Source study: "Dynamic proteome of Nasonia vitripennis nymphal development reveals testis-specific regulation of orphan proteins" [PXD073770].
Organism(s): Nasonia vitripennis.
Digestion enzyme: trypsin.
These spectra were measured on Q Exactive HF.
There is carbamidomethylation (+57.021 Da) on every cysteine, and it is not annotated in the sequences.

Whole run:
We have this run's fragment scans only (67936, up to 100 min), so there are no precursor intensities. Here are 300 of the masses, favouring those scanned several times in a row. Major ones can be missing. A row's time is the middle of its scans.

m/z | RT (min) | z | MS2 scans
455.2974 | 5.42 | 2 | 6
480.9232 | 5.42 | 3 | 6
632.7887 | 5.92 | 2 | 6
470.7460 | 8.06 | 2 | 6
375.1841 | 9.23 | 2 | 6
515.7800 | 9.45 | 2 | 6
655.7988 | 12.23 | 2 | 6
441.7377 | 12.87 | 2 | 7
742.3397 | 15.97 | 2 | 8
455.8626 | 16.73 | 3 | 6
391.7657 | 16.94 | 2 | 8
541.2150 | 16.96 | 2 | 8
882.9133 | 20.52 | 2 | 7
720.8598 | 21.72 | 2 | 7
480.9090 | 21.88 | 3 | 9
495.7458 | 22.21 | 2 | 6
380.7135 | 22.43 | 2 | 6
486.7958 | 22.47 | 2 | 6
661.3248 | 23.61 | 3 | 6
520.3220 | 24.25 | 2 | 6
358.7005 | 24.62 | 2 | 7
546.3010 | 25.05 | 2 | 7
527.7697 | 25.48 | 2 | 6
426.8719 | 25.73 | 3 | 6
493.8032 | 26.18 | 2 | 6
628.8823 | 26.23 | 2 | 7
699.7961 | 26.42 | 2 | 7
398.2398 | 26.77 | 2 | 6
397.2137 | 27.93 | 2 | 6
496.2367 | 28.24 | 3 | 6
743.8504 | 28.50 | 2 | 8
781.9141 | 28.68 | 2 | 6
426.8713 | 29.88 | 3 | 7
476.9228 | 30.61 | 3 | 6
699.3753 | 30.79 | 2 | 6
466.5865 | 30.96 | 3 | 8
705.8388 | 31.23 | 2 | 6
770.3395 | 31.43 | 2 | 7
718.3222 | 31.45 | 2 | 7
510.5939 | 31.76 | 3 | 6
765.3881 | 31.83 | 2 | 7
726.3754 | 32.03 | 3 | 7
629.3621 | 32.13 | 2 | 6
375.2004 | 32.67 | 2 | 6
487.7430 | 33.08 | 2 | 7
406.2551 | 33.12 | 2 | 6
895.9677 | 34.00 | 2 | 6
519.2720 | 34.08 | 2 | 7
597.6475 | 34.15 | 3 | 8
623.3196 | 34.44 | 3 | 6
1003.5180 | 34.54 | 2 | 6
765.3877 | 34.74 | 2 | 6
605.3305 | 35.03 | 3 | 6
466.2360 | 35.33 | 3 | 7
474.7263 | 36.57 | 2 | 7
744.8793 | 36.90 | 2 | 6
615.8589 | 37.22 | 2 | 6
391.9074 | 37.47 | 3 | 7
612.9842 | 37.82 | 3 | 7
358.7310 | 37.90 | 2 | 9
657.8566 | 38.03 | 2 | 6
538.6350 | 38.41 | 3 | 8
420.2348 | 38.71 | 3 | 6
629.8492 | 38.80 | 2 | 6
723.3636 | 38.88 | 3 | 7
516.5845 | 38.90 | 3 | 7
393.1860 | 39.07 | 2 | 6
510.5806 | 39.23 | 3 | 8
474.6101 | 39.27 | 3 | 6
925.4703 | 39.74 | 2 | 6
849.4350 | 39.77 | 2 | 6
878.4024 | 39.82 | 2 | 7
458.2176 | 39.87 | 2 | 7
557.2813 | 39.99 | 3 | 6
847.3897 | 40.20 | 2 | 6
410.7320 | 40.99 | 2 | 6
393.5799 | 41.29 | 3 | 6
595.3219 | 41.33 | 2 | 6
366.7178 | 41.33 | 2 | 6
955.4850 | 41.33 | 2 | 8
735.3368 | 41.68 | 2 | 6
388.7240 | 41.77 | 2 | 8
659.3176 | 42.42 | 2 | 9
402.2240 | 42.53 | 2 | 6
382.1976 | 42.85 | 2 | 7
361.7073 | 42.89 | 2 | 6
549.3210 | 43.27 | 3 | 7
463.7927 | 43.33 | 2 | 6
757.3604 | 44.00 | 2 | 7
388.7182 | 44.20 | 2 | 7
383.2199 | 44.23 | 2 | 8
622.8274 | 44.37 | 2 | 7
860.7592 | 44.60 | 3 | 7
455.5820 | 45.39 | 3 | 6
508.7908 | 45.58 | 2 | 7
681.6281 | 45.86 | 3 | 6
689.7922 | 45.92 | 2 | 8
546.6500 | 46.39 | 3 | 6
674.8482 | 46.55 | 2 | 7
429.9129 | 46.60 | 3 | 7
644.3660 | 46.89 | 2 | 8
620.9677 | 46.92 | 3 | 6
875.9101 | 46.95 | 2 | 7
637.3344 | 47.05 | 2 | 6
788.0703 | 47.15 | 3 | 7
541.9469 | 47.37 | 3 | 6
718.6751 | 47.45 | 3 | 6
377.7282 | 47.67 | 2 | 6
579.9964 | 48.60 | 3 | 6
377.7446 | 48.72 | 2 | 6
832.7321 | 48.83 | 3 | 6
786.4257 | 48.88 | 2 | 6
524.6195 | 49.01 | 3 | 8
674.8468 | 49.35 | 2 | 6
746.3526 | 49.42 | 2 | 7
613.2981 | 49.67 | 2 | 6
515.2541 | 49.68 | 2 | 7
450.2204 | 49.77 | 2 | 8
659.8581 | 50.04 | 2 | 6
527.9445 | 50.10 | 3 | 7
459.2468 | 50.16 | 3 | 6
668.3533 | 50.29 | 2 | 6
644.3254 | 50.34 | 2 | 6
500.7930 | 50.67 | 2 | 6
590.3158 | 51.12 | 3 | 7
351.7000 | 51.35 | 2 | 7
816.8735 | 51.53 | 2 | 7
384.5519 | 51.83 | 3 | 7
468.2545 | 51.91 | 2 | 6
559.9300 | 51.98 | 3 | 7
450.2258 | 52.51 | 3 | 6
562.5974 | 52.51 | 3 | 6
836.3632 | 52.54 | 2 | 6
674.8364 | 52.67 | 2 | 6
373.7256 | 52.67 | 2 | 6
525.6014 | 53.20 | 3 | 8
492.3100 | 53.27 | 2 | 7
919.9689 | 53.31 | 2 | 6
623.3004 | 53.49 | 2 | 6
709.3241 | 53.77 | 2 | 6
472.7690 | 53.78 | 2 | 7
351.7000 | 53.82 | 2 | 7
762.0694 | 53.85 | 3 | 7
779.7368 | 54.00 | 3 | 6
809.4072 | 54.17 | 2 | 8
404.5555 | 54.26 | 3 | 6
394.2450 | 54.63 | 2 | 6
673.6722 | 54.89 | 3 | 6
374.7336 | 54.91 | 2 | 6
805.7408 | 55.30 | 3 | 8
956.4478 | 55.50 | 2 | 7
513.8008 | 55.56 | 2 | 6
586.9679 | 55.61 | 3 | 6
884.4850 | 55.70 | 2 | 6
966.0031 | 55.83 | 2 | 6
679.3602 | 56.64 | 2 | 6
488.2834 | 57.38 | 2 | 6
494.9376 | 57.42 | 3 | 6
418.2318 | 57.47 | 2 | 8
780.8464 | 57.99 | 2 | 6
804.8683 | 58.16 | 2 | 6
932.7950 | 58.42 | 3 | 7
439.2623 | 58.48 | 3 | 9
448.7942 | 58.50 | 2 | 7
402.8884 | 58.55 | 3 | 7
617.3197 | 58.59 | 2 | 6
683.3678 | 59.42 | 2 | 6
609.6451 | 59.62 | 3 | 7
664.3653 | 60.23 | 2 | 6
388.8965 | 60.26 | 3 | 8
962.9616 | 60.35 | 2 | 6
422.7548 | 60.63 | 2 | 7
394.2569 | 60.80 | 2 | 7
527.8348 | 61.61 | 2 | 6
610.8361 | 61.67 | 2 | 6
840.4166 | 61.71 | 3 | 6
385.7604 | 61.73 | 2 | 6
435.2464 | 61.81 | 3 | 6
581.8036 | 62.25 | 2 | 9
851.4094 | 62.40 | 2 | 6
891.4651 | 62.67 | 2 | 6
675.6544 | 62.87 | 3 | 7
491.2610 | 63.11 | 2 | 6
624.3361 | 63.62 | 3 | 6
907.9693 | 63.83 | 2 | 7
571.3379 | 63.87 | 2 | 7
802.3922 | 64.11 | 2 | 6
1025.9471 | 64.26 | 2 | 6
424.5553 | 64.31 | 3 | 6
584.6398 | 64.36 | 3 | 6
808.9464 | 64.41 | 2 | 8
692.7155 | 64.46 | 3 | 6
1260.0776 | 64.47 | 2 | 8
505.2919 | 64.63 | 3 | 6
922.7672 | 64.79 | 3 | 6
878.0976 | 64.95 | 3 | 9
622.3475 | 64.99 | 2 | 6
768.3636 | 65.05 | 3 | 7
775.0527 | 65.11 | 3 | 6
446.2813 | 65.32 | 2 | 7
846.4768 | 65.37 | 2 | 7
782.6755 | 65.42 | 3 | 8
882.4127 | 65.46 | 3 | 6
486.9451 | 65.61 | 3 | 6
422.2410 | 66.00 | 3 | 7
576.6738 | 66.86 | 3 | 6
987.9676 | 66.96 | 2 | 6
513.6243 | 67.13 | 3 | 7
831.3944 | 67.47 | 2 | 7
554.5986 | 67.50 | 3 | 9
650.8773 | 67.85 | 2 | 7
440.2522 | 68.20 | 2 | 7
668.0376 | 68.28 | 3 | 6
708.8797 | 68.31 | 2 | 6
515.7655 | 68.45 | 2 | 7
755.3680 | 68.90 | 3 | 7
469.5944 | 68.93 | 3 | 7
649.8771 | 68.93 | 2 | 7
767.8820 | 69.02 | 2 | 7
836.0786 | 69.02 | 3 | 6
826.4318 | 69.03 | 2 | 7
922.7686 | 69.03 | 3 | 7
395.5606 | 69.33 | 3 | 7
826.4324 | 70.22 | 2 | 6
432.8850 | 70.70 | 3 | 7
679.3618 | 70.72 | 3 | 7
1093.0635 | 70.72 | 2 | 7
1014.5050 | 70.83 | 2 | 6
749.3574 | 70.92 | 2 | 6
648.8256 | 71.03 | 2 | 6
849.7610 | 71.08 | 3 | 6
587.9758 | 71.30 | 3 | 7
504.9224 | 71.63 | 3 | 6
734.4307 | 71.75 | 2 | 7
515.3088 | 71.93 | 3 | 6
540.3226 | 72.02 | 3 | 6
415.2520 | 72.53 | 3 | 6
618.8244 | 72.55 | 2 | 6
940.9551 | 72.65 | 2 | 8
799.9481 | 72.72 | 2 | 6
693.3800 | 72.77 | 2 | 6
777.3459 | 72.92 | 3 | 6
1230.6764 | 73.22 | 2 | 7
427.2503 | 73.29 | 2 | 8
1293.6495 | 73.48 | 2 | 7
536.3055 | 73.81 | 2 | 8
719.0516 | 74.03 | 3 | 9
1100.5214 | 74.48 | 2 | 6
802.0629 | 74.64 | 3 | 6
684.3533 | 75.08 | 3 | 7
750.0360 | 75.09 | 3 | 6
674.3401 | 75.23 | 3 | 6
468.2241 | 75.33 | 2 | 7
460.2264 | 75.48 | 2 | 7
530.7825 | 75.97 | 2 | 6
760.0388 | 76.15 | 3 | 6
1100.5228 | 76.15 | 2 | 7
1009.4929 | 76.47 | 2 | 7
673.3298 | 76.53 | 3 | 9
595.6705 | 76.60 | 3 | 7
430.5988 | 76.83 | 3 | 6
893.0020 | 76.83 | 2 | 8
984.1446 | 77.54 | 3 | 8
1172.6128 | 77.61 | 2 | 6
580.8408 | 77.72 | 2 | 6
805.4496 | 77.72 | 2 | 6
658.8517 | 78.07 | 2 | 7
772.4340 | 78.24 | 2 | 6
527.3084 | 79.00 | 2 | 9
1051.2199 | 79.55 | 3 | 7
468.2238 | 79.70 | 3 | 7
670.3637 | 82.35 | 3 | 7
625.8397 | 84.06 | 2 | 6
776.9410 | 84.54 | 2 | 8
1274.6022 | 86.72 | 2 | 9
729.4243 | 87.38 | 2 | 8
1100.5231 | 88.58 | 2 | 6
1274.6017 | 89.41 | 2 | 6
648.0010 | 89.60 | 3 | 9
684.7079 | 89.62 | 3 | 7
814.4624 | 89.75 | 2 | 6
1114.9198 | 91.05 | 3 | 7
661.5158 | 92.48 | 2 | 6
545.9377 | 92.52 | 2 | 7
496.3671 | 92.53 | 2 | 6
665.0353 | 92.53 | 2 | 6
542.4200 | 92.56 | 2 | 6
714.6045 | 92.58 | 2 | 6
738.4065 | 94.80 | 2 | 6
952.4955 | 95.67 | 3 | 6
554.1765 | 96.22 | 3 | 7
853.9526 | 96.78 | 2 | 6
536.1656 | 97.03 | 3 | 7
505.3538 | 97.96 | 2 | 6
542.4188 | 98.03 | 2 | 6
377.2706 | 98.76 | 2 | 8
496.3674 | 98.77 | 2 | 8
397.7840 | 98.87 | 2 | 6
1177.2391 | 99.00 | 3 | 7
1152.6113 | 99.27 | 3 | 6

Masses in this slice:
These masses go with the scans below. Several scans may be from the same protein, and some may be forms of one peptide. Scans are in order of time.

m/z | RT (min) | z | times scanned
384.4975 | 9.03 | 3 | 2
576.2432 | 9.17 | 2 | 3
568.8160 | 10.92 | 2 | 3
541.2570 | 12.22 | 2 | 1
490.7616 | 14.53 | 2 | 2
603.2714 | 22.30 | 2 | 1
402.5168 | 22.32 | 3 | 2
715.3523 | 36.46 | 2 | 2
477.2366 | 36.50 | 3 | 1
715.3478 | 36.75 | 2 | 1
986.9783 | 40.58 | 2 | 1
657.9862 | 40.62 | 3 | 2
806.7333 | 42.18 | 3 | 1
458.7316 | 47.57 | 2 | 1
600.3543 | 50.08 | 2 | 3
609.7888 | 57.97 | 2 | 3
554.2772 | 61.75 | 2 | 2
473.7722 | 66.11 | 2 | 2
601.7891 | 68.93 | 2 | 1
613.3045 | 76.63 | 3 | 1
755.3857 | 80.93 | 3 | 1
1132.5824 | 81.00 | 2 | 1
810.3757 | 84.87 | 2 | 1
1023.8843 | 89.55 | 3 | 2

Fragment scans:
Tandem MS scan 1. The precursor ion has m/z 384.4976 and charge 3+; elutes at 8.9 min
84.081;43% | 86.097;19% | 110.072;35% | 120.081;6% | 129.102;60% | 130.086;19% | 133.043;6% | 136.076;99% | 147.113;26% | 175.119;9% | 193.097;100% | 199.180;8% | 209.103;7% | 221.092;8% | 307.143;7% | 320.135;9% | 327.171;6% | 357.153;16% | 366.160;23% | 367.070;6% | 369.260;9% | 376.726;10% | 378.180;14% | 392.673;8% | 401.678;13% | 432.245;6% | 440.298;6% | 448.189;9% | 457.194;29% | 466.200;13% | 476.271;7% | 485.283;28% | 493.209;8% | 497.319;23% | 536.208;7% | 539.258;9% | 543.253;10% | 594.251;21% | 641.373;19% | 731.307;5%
Top hit: GYEAHTDACK
Conf.: confident
Peaks accounted for:
imm. K-NH3: 84.081
imm. H: 110.072
y1-H2O: 129.102
y1-NH3: 130.086
imm. C(cam): 133.043
imm. Y: 136.076
y1: 147.113
a2: 193.097
int. AH: 209.103
b2: 221.092
y2: 307.143
y6-H2O++: 357.153
y6++: 366.160
y3: 378.180
y7-H2O++: 392.673
y7++: 401.678
y8-H2O++: 457.194
y8++: 466.200
y4: 493.209
y5: 594.251
y6: 731.307

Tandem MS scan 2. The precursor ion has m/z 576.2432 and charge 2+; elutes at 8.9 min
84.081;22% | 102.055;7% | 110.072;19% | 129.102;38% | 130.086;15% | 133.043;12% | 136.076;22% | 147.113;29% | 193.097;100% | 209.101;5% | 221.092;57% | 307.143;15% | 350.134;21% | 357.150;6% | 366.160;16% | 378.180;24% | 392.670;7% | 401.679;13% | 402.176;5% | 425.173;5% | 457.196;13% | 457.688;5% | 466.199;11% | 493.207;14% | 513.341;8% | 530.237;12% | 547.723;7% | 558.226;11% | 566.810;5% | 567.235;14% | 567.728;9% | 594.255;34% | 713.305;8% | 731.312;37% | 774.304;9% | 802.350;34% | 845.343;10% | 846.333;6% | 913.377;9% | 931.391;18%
Same neutral mass as scan 1, in a different charge state and at about the same time. Recurring here: that scan's y2, y3, y4, y5, y6, y6++, y7++ and y8++.
Top hit: GYEAHTDACK
Conf.: confident
Peaks accounted for:
imm. K-NH3: 84.081
imm. E: 102.055
imm. H: 110.072
y1-H2O: 129.102
y1-NH3: 130.086
imm. C(cam): 133.043
imm. Y: 136.076
y1: 147.113
a2: 193.097
int. AH: 209.101
b2: 221.092
y2: 307.143
b3: 350.134
y6++: 366.160
y3: 378.180
y7-H2O++: 392.670
y7++: 401.679
y8-H2O++: 457.196
y8-NH3++: 457.688
y8++: 466.199
y4: 493.207
a5: 530.237
b5: 558.226
parent-H2O++: 567.235
parent-NH3++: 567.728
y5: 594.255
y6-H2O: 713.305
y6: 731.312
b7: 774.304
y7: 802.350
b8: 845.343
y8-H2O: 913.377
y8: 931.391

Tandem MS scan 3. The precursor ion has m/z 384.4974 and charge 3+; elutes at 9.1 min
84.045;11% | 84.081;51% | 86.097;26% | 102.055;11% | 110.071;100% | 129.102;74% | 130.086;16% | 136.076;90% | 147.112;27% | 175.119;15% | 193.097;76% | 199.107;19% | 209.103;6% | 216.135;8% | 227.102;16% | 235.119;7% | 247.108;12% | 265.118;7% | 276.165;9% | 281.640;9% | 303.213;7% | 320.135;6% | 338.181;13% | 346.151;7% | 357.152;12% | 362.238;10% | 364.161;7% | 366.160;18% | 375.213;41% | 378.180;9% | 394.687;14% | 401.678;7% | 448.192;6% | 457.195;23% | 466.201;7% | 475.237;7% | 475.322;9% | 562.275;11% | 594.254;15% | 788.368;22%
The same precursor as scan 1 and at about the same time. The peaks in common include scan 1's y1, y3, y5, y6++, y7++ and y8++.
Top hit: GYEAHTDACK
Conf.: confident
Peaks accounted for:
imm. E-H2O: 84.045
imm. K-NH3: 84.081
imm. E: 102.055
imm. H: 110.071
y1-H2O: 129.102
y1-NH3: 130.086
imm. Y: 136.076
y1: 147.112
a2: 193.097
int. AH: 209.103
y4++: 247.108
y6-H2O++: 357.152
y6++: 366.160
y3: 378.180
y7++: 401.678
y8-H2O++: 457.195
y8++: 466.201
y5: 594.254

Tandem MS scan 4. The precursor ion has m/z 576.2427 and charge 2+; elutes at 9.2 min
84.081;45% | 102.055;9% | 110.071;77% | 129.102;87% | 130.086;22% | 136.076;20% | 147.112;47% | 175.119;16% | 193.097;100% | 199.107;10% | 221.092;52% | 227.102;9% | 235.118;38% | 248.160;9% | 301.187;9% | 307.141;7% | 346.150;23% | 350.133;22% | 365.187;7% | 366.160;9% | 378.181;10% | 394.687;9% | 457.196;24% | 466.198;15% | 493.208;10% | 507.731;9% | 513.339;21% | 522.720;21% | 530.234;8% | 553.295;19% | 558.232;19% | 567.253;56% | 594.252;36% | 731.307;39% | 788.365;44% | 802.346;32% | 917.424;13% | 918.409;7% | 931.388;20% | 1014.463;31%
Same neutral mass as scan 1, at another charge and at about the same time. Shared peaks include that scan's y1, y2, y3, y4, y5, y6, y6++ and y8++.
Top hit: GYEAHTDACK
Conf.: confident
Peaks accounted for:
imm. K-NH3: 84.081
imm. E: 102.055
imm. H: 110.071
y1-H2O: 129.102
y1-NH3: 130.086
imm. Y: 136.076
y1: 147.112
a2: 193.097
b2: 221.092
y2: 307.141
b3: 350.133
y6++: 366.160
y3: 378.181
y8-H2O++: 457.196
y8++: 466.198
y4: 493.208
a5: 530.234
b5: 558.232
y5: 594.252
y6: 731.307
y7: 802.346
y8: 931.388

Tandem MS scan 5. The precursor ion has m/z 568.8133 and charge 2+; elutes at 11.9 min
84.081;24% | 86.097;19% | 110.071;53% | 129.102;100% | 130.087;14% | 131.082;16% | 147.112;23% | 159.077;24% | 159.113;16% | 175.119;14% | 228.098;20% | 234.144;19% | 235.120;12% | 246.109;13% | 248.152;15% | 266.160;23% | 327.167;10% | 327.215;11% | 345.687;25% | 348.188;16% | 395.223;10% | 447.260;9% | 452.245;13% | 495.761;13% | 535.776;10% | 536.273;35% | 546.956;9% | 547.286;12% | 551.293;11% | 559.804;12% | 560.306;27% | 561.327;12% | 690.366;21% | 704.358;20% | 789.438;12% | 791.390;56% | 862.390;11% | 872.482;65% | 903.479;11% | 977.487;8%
Top hit: RGLPHEVNSK
Conf.: confident
Peaks accounted for:
imm. K-NH3: 84.081
imm. L/I: 86.097
imm. H: 110.071
y1-H2O: 129.102
y1-NH3: 130.087
y1: 147.112
y2: 234.144
b3: 327.215
b6++: 345.687
y3: 348.188
b7++: 395.223
y4: 447.260
b8++: 452.245
b9++: 495.761
parent-H2O++: 559.804
parent-NH3++: 560.306
b5: 561.327
b6: 690.366
b7: 789.438
b8: 903.479

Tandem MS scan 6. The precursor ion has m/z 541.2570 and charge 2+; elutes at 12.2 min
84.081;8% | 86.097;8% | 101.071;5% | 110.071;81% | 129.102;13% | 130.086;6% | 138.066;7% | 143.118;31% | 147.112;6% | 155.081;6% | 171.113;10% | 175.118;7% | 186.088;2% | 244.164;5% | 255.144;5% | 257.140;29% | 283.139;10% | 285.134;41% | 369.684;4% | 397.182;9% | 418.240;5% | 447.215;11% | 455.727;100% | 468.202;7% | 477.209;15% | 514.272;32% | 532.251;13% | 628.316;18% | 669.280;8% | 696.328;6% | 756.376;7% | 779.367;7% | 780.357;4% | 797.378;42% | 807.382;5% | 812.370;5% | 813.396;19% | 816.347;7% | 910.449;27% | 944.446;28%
Top hit: HFTYDRDK
Conf.: confident
Peaks accounted for:
imm. K-NH3: 84.081
imm. H: 110.071
y1-H2O: 129.102
y1-NH3: 130.086
y1: 147.112
a2: 257.140
b2: 285.134
y3: 418.240
b7++: 468.202
parent-H2O++: 532.251
y5: 696.328
y6-H2O: 779.367
y6-NH3: 780.357
y6: 797.378
y7: 944.446
Another precursor seems to contribute: AVPGQNPNQR (2+), giving b2 171.113, y1 175.118, y4 514.272, y5 628.316, y6 756.376, y7 813.396, y8 910.449

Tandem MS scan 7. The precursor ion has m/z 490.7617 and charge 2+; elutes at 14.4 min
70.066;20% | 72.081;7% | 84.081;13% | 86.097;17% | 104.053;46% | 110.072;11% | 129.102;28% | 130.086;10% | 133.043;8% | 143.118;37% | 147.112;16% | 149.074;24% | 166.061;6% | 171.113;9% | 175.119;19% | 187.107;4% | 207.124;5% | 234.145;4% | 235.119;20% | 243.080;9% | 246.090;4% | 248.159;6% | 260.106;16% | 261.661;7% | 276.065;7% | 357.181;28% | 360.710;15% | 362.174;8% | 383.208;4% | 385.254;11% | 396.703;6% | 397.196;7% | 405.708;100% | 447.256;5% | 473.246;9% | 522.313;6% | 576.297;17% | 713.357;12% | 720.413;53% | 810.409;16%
Against scan 5, this peptide measures about 156.10 Da lighter. Recurring here: scan 5's y1, y2 and y4. Shifted by that mass: scan 5's b3 to 171.113 (b2 here).
Top hit: GLPHEVNSK
Conf.: confident
Peaks accounted for:
imm. P: 70.066
imm. V: 72.081
imm. K-NH3: 84.081
imm. L/I: 86.097
imm. H: 110.072
y1-H2O: 129.102
y1-NH3: 130.086
a2: 143.118
y1: 147.112
b2: 171.113
int. PH-CO: 207.124
y2: 234.145
int. PH: 235.119
y6++: 357.181
y7-H2O++: 396.703
y7-NH3++: 397.196
y7++: 405.708
y4: 447.256
y5: 576.297
y6: 713.357
y7: 810.409

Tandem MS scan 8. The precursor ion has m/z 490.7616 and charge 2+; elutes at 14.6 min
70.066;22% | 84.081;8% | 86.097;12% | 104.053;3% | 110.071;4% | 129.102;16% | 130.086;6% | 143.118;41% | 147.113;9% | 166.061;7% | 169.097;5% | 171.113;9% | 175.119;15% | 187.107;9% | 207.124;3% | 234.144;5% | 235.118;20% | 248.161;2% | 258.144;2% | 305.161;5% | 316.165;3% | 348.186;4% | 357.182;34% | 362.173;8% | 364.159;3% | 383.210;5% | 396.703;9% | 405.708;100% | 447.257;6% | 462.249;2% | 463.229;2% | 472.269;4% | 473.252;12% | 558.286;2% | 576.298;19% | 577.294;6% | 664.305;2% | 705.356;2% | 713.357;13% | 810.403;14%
Same precursor as scan 7 and at about the same time. The peaks in common include scan 7's y1, y2, y4, y5, y6, y6++, y7 and y7++.
Top hit: GLPHEVNSK
Conf.: confident
Peaks accounted for:
imm. P: 70.066
imm. K-NH3: 84.081
imm. L/I: 86.097
imm. H: 110.071
y1-H2O: 129.102
y1-NH3: 130.086
a2: 143.118
y1: 147.113
b2: 171.113
int. PH-CO: 207.124
y2: 234.144
int. PH: 235.118
y3: 348.186
y6++: 357.182
int. PHE: 364.159
y7-H2O++: 396.703
y7++: 405.708
y4: 447.257
y8++: 462.249
int. PHEV: 463.229
y5-H2O: 558.286
y5: 576.298
int. PHEVNS: 664.305
y6: 713.357
y7: 810.403

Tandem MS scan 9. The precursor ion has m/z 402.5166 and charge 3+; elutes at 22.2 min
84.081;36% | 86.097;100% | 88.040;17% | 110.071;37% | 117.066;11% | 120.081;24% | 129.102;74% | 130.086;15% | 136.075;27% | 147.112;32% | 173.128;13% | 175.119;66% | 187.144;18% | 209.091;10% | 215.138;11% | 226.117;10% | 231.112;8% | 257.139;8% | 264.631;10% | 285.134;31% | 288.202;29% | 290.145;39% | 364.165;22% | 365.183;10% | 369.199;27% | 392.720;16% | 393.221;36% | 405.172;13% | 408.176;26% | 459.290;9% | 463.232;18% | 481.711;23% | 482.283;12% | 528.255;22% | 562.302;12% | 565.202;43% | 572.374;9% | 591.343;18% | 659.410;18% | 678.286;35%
Top hit: DKFHLCDDR
Conf.: confident
Peaks accounted for:
imm. K-NH3: 84.081
imm. L/I: 86.097
a1: 88.040
imm. H: 110.071
imm. F: 120.081
y1: 175.119
b2-H2O: 226.117
int. FH-CO: 257.139
b4++: 264.631
int. FH: 285.134
y2: 290.145
y3: 405.172
y6++: 408.176
y7++: 481.711
b4: 528.255
y4: 565.202
y5: 678.286

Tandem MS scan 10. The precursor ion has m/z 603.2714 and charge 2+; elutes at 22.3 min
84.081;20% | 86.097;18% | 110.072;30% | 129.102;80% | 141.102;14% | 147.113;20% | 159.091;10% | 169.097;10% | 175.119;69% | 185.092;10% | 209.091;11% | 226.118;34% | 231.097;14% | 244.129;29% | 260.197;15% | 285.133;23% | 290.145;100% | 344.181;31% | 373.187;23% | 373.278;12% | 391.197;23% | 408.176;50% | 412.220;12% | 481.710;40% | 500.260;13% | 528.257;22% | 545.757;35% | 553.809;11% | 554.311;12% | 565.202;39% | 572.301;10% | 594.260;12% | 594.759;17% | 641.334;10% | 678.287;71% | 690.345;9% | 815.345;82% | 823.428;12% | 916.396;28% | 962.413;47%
Same neutral mass as scan 9, at another charge and at about the same time. The peaks in common include scan 9's b4, y1, y2, y4, y5, y6++ and y7++.
Top hit: DKFHLCDDR
Conf.: confident
Peaks accounted for:
imm. K-NH3: 84.081
imm. L/I: 86.097
imm. H: 110.072
y1: 175.119
b2-H2O: 226.118
b2: 244.129
int. FH: 285.133
y2: 290.145
b3-H2O: 373.187
b3: 391.197
y6++: 408.176
y7++: 481.710
a4: 500.260
b4: 528.257
y8++: 545.757
y4: 565.202
parent-H2O++: 594.260
parent-NH3++: 594.759
b5: 641.334
y5: 678.287
y6: 815.345
b7: 916.396
y7: 962.413

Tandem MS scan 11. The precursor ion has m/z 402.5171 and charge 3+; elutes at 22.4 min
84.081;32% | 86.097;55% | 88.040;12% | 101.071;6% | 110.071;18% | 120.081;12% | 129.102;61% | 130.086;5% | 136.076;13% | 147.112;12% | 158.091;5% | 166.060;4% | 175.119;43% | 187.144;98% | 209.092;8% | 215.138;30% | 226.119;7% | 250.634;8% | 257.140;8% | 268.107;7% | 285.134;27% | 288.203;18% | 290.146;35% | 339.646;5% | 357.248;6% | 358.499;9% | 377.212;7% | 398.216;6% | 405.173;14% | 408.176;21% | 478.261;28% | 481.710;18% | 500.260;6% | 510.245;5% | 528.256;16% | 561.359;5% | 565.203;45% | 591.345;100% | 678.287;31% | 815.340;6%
The same neutral mass as scan 10, in a different charge state and at about the same time. Shared peaks include scan 10's b4, y1, y2, y4, y5, y6, y6++ and y7++.
Top hit: DKFHLCDDR
Conf.: confident
Peaks accounted for:
imm. K-NH3: 84.081
imm. L/I: 86.097
a1: 88.040
imm. H: 110.071
imm. F: 120.081
y1-NH3: 158.091
y1: 175.119
b2-H2O: 226.119
int. FH-CO: 257.140
int. FH: 285.134
y2: 290.146
y5++: 339.646
int. FHL: 398.216
y3: 405.173
y6++: 408.176
y7++: 481.710
a4: 500.260
b4-H2O: 510.245
b4: 528.256
y4: 565.203
y5: 678.287
y6: 815.340

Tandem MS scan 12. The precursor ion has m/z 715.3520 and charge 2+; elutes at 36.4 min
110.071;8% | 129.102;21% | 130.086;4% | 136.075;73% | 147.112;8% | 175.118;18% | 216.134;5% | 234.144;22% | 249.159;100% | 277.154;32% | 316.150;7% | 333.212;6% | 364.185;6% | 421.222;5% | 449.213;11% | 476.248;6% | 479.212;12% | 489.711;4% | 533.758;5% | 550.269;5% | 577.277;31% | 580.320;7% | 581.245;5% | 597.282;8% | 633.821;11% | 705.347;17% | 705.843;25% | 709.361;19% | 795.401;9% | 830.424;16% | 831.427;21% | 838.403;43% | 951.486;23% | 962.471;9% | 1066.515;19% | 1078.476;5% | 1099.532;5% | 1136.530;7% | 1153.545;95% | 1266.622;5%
Top hit: YLSDIEENYKR
Conf.: confident
Peaks accounted for:
imm. Y: 136.075
y1: 175.118
a2: 249.159
b2: 277.154
int. LSD: 316.150
b3: 364.185
y7++: 476.248
b4: 479.212
y8++: 533.758
y9++: 577.277
y4: 580.320
y10++: 633.821
y5: 709.361
y6: 838.403
y7: 951.486
y8: 1066.515
y9: 1153.545
y10: 1266.622

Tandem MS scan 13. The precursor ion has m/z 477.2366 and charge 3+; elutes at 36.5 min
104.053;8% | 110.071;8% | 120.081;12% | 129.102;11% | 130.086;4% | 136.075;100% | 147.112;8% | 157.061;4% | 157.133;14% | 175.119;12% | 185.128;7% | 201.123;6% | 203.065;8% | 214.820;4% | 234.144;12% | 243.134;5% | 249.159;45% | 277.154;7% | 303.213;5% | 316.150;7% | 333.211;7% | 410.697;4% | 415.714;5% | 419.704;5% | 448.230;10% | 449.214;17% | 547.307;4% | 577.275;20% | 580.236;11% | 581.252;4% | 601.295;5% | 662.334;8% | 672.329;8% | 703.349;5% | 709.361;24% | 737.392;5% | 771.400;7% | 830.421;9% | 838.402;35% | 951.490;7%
The same neutral mass as scan 12, at another charge and at about the same time. The peaks in common include scan 12's b2, y1, y5, y6, y7 and y9++.
Top hit: YLSDIEENYKR
Conf.: confident
Peaks accounted for:
imm. Y: 136.075
y1: 175.119
int. LS: 201.123
int. SD: 203.065
int. IE: 243.134
a2: 249.159
b2: 277.154
y2: 303.213
int. LSD: 316.150
y6-H2O++: 410.697
y6++: 419.704
y9++: 577.275
y5: 709.361
y6: 838.402
y7: 951.490

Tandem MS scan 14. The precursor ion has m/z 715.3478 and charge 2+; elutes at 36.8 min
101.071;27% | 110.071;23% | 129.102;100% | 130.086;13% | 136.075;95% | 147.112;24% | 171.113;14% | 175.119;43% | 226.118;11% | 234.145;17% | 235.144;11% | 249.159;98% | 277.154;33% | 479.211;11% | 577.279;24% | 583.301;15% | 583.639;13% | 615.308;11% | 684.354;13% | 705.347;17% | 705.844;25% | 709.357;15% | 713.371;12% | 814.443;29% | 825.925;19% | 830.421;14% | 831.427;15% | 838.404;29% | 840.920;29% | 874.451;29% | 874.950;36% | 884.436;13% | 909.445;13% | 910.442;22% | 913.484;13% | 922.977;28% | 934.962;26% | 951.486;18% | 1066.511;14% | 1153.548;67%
Same neutral mass as scan 13, at another charge and at about the same time. Shared peaks include scan 13's b2, y1, y5, y6, y7 and y9++.
Top hit: YLSDIEENYKR
Conf.: fairly confident
Peaks accounted for:
imm. Y: 136.075
y1: 175.119
a2: 249.159
b2: 277.154
b4: 479.211
y9++: 577.279
y5: 709.357
y6: 838.404
y7: 951.486
y8: 1066.511
y9: 1153.548

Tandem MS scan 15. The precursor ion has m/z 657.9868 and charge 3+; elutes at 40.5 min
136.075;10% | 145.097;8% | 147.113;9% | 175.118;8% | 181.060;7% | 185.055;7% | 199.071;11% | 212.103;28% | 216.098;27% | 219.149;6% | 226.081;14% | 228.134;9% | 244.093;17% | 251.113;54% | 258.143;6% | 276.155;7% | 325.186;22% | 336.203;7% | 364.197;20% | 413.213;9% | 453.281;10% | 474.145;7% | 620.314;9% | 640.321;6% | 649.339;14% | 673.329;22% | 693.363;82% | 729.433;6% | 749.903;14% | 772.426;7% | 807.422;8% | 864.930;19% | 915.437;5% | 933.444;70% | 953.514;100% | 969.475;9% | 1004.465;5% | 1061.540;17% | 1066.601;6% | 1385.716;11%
Top hit: NEDDIPNIKPYPYHEK
Conf.: confident
Peaks accounted for:
imm. Y: 136.075
y1: 147.113
int. PN: 212.103
a2: 216.098
b2-H2O: 226.081
int. NI: 228.134
b2: 244.093
y2-H2O: 258.143
y2: 276.155
int. IPN: 325.186
y3: 413.213
int. PNIK: 453.281
b4: 474.145
y5: 673.329
y11++: 693.363
y12++: 749.903
y13++: 807.422
y14++: 864.930
y7-H2O: 915.437
y7: 933.444
y8: 1061.540
y11: 1385.716

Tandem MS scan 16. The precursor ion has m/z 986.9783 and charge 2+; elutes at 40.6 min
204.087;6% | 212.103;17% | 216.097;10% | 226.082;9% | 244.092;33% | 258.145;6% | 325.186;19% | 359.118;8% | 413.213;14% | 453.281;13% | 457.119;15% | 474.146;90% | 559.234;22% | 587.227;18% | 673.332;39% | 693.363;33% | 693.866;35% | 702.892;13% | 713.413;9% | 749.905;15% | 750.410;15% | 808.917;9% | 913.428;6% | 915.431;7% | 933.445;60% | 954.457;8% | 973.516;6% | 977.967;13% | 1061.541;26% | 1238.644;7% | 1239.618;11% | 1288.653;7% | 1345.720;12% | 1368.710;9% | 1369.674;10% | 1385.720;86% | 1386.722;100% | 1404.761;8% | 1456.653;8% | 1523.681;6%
Top hit: NEDDIPNIKPYPYHEK via the M+1 peak
Conf.: confident
Peaks accounted for:
int. PN: 212.103
a2: 216.097
b2-H2O: 226.082
b2: 244.092
y2-H2O: 258.145
int. IPN: 325.186
b3: 359.118
y3: 413.213
int. PNIK: 453.281
b4-NH3: 457.119
b4: 474.146
a5: 559.234
b5: 587.227
y5: 673.332
y11++: 693.363
y11++ isotope: 693.866
y12++: 749.905
y12++ isotope: 750.410
b15++: 913.428
y7-H2O: 915.431
y7: 933.445
parent-NH3++: 977.967
y8: 1061.541
y11: 1385.720
y11 isotope: 1386.722

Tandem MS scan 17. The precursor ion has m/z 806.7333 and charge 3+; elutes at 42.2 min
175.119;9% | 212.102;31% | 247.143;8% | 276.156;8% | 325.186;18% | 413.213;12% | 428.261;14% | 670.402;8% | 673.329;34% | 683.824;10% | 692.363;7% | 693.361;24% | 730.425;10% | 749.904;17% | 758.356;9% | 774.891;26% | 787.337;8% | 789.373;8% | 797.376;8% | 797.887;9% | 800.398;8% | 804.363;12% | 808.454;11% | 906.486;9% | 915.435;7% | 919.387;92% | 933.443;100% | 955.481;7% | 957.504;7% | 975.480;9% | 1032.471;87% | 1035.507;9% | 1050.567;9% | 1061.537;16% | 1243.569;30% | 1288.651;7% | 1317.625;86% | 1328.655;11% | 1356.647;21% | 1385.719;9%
Top hit: AAFRNEDDIPNIKPYPYHEK via the M+1 peak
Conf.: confident
Peaks accounted for:
int. PN: 212.102
y2: 276.156
int. IPN: 325.186
y3: 413.213
y5: 673.329
y11++: 693.361
y12++: 749.904
b7-NH3: 787.337
parent-H2O+++: 800.398
b7: 804.363
y7-H2O: 915.435
b8: 919.387
y7: 933.443
b9: 1032.471
y8: 1061.537
b11: 1243.569
a12: 1328.655
b12: 1356.647
y11: 1385.719

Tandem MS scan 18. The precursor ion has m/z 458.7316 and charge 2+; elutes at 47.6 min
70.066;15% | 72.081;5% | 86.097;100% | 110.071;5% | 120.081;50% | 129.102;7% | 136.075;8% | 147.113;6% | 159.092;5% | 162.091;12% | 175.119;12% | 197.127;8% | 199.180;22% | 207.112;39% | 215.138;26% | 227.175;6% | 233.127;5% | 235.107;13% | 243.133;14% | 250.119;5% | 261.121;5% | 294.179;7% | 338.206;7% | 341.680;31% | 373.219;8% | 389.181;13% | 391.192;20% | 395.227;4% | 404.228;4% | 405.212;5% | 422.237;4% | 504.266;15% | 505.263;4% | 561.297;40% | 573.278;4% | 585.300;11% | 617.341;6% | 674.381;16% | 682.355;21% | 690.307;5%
Top hit: FSPYQFK
Conf.: confident
Peaks accounted for:
imm. P: 70.066
imm. F: 120.081
y1-H2O: 129.102
imm. Y: 136.075
y1: 147.113
a2: 207.112
b2: 235.107
y2: 294.179
y5++: 341.680
int. PYQ: 389.181
y3-H2O: 404.228
y3-NH3: 405.212
y3: 422.237
y4: 585.300
y5: 682.355

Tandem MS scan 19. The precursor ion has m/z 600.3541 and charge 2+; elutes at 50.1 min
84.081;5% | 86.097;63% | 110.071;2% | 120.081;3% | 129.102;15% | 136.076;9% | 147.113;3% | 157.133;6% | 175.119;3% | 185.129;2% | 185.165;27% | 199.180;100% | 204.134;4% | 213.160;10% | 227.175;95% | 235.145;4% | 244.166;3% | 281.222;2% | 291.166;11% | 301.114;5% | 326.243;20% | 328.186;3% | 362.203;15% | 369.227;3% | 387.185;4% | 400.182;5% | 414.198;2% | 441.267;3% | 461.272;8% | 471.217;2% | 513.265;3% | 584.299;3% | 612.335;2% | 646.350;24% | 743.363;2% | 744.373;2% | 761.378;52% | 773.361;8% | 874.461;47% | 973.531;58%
Top hit: LIVIDGQVASGK
Conf.: confident
Peaks accounted for:
imm. K-NH3: 84.081
imm. L/I: 86.097
y1-H2O: 129.102
y1: 147.113
int. IV-CO: 185.165
a2: 199.180
y2: 204.134
int. IV: 213.160
b2: 227.175
y3: 291.166
int. DGQ: 301.114
b3: 326.243
int. VID: 328.186
y4: 362.203
int. DGQV: 400.182
int. IDGQ: 414.198
int. IVID: 441.267
y5: 461.272
y7: 646.350
y8-H2O: 743.363
y8: 761.378
y9: 874.461
y10: 973.531

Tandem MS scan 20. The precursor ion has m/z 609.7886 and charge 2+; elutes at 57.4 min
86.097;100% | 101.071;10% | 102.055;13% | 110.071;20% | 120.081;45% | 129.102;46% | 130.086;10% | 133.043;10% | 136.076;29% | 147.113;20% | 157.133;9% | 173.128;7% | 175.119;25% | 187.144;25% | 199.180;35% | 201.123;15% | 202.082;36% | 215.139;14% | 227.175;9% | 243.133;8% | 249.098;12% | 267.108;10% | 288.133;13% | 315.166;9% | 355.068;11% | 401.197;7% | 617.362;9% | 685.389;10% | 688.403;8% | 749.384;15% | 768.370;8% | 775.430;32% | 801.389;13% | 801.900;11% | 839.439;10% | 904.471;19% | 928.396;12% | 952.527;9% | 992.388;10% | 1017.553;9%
Top hit: LLCYM(ox)EFAR
Conf.: tentative
Peaks accounted for:
imm. L/I: 86.097
imm. E: 102.055
imm. F: 120.081
imm. C(cam): 133.043
imm. Y: 136.076
y1: 175.119
a2: 199.180
b2: 227.175
y6-CH4SO: 768.370
y7-CH4SO: 928.396
y7: 992.388
Another precursor seems to contribute: SNLESALELSR (2+), giving b2 202.082, b3 315.166, y5 617.362, y6 688.403, y7 775.430, y8 904.471, y9 1017.553

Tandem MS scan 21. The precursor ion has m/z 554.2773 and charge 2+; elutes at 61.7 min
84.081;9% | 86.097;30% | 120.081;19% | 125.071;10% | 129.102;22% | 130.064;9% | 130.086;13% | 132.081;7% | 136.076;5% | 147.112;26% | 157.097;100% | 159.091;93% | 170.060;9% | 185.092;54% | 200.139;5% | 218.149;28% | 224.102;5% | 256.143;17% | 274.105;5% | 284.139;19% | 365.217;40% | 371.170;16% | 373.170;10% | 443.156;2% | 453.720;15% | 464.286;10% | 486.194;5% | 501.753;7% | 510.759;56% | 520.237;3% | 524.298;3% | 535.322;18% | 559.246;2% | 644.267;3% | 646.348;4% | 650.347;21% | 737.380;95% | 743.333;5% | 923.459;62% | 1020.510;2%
Top hit: SPWSDAVFAK
Conf.: confident
Peaks accounted for:
imm. K-NH3: 84.081
imm. F: 120.081
y1-H2O: 129.102
y1-NH3: 130.086
y1: 147.112
a2: 157.097
imm. W: 159.091
b2: 185.092
y2-H2O: 200.139
y2: 218.149
int. PW-CO: 256.143
int. SDA: 274.105
int. PW: 284.139
y3: 365.217
b3: 371.170
int. SDAV: 373.170
y8-NH3++: 453.720
y4: 464.286
int. PWSD: 486.194
y9-H2O++: 501.753
y9++: 510.759
y5: 535.322
b6: 644.267
y6: 650.347
y7: 737.380
b7: 743.333
y8: 923.459
y9: 1020.510

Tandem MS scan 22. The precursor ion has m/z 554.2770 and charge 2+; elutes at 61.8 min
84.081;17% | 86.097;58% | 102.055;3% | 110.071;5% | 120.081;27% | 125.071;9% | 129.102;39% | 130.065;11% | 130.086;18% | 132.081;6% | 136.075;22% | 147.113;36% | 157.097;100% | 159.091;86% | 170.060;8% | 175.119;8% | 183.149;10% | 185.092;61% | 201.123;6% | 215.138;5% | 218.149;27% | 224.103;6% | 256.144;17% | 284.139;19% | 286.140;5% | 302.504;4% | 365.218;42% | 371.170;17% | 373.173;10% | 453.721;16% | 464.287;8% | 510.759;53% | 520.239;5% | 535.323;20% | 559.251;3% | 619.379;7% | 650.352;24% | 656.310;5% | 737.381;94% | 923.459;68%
Same precursor as scan 21 and at about the same time. The peaks in common include scan 21's y2, y3, y4, y5, y6, y7, y8 and y9++.
Top hit: SPWSDAVFAK
Conf.: confident
Peaks accounted for:
imm. K-NH3: 84.081
imm. F: 120.081
y1-H2O: 129.102
y1-NH3: 130.086
y1: 147.113
a2: 157.097
imm. W: 159.091
b2: 185.092
y2-NH3: 201.123
y2: 218.149
int. PW-CO: 256.144
int. PW: 284.139
int. DAV: 286.140
y3: 365.218
b3: 371.170
int. SDAV: 373.173
y8-NH3++: 453.721
y4: 464.287
y9++: 510.759
y5: 535.323
y6: 650.352
y7: 737.381
y8: 923.459

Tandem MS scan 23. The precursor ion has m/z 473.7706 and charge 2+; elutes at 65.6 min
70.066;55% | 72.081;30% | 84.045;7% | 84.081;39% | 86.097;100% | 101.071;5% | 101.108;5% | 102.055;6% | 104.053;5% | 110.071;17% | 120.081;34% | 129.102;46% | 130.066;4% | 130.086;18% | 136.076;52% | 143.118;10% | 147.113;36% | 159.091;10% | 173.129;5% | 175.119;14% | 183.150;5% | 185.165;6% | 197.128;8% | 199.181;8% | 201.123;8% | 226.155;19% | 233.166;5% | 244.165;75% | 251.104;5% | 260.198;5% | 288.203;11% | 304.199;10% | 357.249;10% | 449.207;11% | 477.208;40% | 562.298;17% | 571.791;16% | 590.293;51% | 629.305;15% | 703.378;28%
Top hit: (pyro)-QLDHLLPK
Conf.: confident
Peaks accounted for:
imm. P: 70.066
a1: 84.045
imm. K-NH3: 84.081
imm. L/I: 86.097
imm. Q: 101.071
imm. K: 101.108
imm. H: 110.071
y1-H2O: 129.102
y1-NH3: 130.086
y1: 147.113
a2: 197.128
y2-H2O: 226.155
y2: 244.165
y5++: 304.199
y3: 357.249
b4: 477.208
a5: 562.298
b5: 590.293
b6: 703.378

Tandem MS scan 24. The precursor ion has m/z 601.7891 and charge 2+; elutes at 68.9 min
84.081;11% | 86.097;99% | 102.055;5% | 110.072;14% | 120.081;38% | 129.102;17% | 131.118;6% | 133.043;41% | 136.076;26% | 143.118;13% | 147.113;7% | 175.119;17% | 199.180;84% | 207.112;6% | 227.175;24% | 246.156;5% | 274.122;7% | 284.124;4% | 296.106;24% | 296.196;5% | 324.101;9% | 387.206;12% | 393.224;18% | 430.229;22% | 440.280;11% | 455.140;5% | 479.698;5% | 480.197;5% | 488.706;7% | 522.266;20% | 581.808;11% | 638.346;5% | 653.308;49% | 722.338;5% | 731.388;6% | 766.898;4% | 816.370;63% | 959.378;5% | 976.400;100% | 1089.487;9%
Top hit: LLCYMEFAR
Conf.: confident
Peaks accounted for:
imm. L/I: 86.097
imm. E: 102.055
imm. F: 120.081
imm. C(cam): 133.043
imm. Y: 136.076
y1: 175.119
a2: 199.180
b2: 227.175
y2: 246.156
int. LC: 274.122
int. CY-CO: 296.106
int. CY: 324.101
b3: 387.206
y3: 393.224
int. CYM: 455.140
y7-H2O++: 479.698
y7-H2O++ isotope: 480.197
y7++: 488.706
y4: 522.266
y5: 653.308
y6: 816.370
y7-NH3: 959.378
y7: 976.400
y8: 1089.487

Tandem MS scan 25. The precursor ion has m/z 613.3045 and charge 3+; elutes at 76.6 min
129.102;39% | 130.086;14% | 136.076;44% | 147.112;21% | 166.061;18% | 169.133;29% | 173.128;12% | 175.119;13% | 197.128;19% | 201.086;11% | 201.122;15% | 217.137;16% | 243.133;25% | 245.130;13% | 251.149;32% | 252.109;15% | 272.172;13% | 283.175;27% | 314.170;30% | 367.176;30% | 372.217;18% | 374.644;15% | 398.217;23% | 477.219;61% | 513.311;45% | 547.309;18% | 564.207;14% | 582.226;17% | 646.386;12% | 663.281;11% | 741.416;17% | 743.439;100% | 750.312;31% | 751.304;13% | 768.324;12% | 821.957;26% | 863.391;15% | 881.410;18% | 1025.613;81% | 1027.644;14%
Top hit: no confident match

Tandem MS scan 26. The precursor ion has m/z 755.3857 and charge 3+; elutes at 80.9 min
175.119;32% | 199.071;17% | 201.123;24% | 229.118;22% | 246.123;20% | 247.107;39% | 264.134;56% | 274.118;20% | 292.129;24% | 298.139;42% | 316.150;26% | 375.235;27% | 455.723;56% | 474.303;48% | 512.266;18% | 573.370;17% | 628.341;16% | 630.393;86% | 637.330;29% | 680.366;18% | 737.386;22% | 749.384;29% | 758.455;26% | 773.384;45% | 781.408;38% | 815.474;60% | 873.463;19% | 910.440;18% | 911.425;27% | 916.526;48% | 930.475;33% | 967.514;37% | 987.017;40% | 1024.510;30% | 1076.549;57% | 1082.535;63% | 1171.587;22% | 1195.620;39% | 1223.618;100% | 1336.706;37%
Top hit: QYIDSLAHIFCTGQGVVTVR
Conf.: confident
Peaks accounted for:
y1: 175.119
int. SL: 201.123
int. ID: 229.118
a2: 264.134
b2-H2O: 274.118
b2: 292.129
int. IDS-H2O: 298.139
int. IDS: 316.150
y3: 375.235
b8-H2O++: 455.723
y4: 474.303
b9-H2O++: 512.266
y5: 573.370
y6: 630.393
y13++: 737.386
parent-H2O+++: 749.384
y7: 758.455
b7-H2O: 773.384
y8: 815.474
b8-H2O: 910.440
b8-NH3: 911.425
y9: 916.526
y17++: 930.475
y18++: 987.017
b9-NH3: 1024.510
y10: 1076.549
b10-NH3: 1171.587
y11: 1223.618
y12: 1336.706

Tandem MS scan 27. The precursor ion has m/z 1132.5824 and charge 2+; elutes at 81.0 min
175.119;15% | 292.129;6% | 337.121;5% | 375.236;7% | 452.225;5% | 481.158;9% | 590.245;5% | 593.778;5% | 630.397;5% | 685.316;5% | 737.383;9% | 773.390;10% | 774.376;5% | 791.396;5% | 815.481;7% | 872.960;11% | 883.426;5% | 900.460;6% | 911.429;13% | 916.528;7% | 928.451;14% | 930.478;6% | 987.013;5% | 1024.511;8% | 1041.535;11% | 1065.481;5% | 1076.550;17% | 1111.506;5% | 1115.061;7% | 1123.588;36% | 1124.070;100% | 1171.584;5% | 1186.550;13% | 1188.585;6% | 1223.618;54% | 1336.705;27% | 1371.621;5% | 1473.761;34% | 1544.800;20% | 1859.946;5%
Same neutral mass as scan 26, in a different charge state and at about the same time. Shared peaks include scan 26's y8, y9, y10, y11, y12, y13++, y17++ and y18++.
Top hit: QYIDSLAHIFCTGQGVVTVR
Conf.: confident
Peaks accounted for:
y1: 175.119
b2: 292.129
y3: 375.236
b5-NH3: 590.245
y6: 630.397
y13++: 737.383
b7-H2O: 773.390
b7: 791.396
y8: 815.481
y16++: 872.960
a8: 900.460
b8-NH3: 911.429
y9: 916.528
b8: 928.451
y17++: 930.478
y18++: 987.013
b9-NH3: 1024.511
b9: 1041.535
y10: 1076.550
parent-NH3++: 1124.070
b10-NH3: 1171.584
y11: 1223.618
y12: 1336.705
y13: 1473.761
y14: 1544.800
y17: 1859.946

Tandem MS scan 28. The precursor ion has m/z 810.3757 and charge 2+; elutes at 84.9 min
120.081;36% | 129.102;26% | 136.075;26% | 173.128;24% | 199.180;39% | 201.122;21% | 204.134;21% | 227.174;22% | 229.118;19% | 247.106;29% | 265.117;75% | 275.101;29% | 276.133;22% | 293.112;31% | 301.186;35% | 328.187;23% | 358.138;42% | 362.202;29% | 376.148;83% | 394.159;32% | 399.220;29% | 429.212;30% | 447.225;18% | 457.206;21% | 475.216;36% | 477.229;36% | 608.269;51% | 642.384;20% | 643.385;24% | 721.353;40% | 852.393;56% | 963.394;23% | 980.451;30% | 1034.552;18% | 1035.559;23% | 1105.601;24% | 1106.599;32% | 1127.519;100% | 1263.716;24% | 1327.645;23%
Top hit: EYTVFQMIMDTNK
Conf.: confident
Peaks accounted for:
imm. F: 120.081
y1-H2O: 129.102
imm. Y: 136.075
int. TV-CO: 173.128
int. TV: 201.122
a2: 265.117
b2-H2O: 275.101
int. FQ: 276.133
b2: 293.112
y3: 362.202
b3-H2O: 376.148
b3: 394.159
b4-H2O: 475.216
y4: 477.229
y5: 608.269
y6: 721.353
y7: 852.393
y8: 980.451
y9: 1127.519
y11: 1327.645

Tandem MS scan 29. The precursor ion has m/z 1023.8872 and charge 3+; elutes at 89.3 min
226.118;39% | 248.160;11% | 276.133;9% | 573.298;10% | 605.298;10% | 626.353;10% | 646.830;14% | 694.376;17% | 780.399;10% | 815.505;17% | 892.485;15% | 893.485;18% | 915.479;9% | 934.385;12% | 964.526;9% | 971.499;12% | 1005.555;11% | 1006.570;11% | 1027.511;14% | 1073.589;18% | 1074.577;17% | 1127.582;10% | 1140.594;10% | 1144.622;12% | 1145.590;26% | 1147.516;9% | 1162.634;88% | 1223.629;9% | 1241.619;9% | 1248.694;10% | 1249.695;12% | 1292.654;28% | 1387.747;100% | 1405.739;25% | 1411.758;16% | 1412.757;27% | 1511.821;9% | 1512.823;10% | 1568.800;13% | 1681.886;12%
Top hit: LAQELAKEFDFLYLPQPTFDDLLITK via the M+1 peak
Conf.: fairly confident
Peaks accounted for:
int. PQ: 226.118
y2: 248.160
b10++: 573.298
b6: 626.353
b11++: 646.830
y12++: 694.376
y8: 964.526
b10-H2O: 1127.582
y10-H2O: 1144.622
b10: 1145.590
y10: 1162.634
b21++: 1241.619
b11: 1292.654
y12: 1387.747
b12: 1405.739
b13: 1568.800
b14: 1681.886

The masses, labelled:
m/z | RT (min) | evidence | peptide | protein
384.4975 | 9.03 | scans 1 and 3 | GYEAHTDACK | NADH dehydrogenase [ubiquinone] 1 alpha subcomplex subunit 10, mitochondrial (A0A7M6W8E2)
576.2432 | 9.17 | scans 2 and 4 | GYEAHTDACK | NADH dehydrogenase [ubiquinone] 1 alpha subcomplex subunit 10, mitochondrial (A0A7M6W8E2)
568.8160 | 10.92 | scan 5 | RGLPHEVNSK | NADH dehydrogenase [ubiquinone] 1 alpha subcomplex subunit 10, mitochondrial (A0A7M6W8E2)
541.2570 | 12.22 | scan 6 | HFTYDRDK | NADH dehydrogenase [ubiquinone] 1 alpha subcomplex subunit 10, mitochondrial (A0A7M6W8E2)
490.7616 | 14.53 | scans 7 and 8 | GLPHEVNSK | NADH dehydrogenase [ubiquinone] 1 alpha subcomplex subunit 10, mitochondrial (A0A7M6W8E2)
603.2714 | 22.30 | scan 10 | DKFHLCDDR | NADH dehydrogenase [ubiquinone] 1 alpha subcomplex subunit 10, mitochondrial (A0A7M6W8E2)
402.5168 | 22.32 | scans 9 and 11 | DKFHLCDDR | NADH dehydrogenase [ubiquinone] 1 alpha subcomplex subunit 10, mitochondrial (A0A7M6W8E2)
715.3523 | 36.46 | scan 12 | YLSDIEENYKR | NADH dehydrogenase [ubiquinone] 1 alpha subcomplex subunit 10, mitochondrial (A0A7M6W8E2)
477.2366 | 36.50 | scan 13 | YLSDIEENYKR | NADH dehydrogenase [ubiquinone] 1 alpha subcomplex subunit 10, mitochondrial (A0A7M6W8E2)
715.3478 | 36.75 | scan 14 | YLSDIEENYKR | NADH dehydrogenase [ubiquinone] 1 alpha subcomplex subunit 10, mitochondrial (A0A7M6W8E2)
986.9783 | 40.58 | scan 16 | NEDDIPNIKPYPYHEK via the M+1 peak | NADH dehydrogenase [ubiquinone] 1 alpha subcomplex subunit 10, mitochondrial (A0A7M6W8E2)
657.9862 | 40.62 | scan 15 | NEDDIPNIKPYPYHEK | NADH dehydrogenase [ubiquinone] 1 alpha subcomplex subunit 10, mitochondrial (A0A7M6W8E2)
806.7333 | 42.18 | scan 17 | AAFRNEDDIPNIKPYPYHEK via the M+1 peak | NADH dehydrogenase [ubiquinone] 1 alpha subcomplex subunit 10, mitochondrial (A0A7M6W8E2)
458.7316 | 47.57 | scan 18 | FSPYQFK | NADH dehydrogenase [ubiquinone] 1 alpha subcomplex subunit 10, mitochondrial (A0A7M6W8E2)
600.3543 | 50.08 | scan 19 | LIVIDGQVASGK | NADH dehydrogenase [ubiquinone] 1 alpha subcomplex subunit 10, mitochondrial (A0A7M6W8E2)
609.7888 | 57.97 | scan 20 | LLCYM(ox)EFAR (only a guess) | NADH dehydrogenase [ubiquinone] 1 alpha subcomplex subunit 10, mitochondrial (A0A7M6W8E2), if the peptide is right
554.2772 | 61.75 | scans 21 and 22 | SPWSDAVFAK | NADH dehydrogenase [ubiquinone] 1 alpha subcomplex subunit 10, mitochondrial (A0A7M6W8E2)
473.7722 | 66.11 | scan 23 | (pyro)-QLDHLLPK | NADH dehydrogenase [ubiquinone] 1 alpha subcomplex subunit 10, mitochondrial (A0A7M6W8E2)
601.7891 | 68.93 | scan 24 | LLCYMEFAR | NADH dehydrogenase [ubiquinone] 1 alpha subcomplex subunit 10, mitochondrial (A0A7M6W8E2)
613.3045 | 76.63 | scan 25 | not assigned | -
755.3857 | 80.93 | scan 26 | QYIDSLAHIFCTGQGVVTVR | NADH dehydrogenase [ubiquinone] 1 alpha subcomplex subunit 10, mitochondrial (A0A7M6W8E2)
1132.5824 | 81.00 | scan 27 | QYIDSLAHIFCTGQGVVTVR | NADH dehydrogenase [ubiquinone] 1 alpha subcomplex subunit 10, mitochondrial (A0A7M6W8E2)
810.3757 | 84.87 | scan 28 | EYTVFQMIMDTNK | NADH dehydrogenase [ubiquinone] 1 alpha subcomplex subunit 10, mitochondrial (A0A7M6W8E2)
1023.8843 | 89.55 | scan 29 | LAQELAKEFDFLYLPQPTFDDLLITK via the M+1 peak | NADH dehydrogenase [ubiquinone] 1 alpha subcomplex subunit 10, mitochondrial (A0A7M6W8E2)

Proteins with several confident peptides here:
- Scans 1, 2, 3, 4, 5, 6, 7, 8, 9, 10, 11, 12, 13, 14, 15, 16, 17, 18, 19, 21, 22, 23, 24, 26, 27, 28 and 29: 16 peptides of NADH dehydrogenase [ubiquinone] 1 alpha subcomplex subunit 10, mitochondrial (100115287, A0A7M6W8E2). These scans cover residues 40-72, 81-92, 95-120, 127-134, 167-196, 208-217, 246-255, 261-271, 321-327, 332-348 and 393-401 of its 420 residues. Scan 20 may belong here too.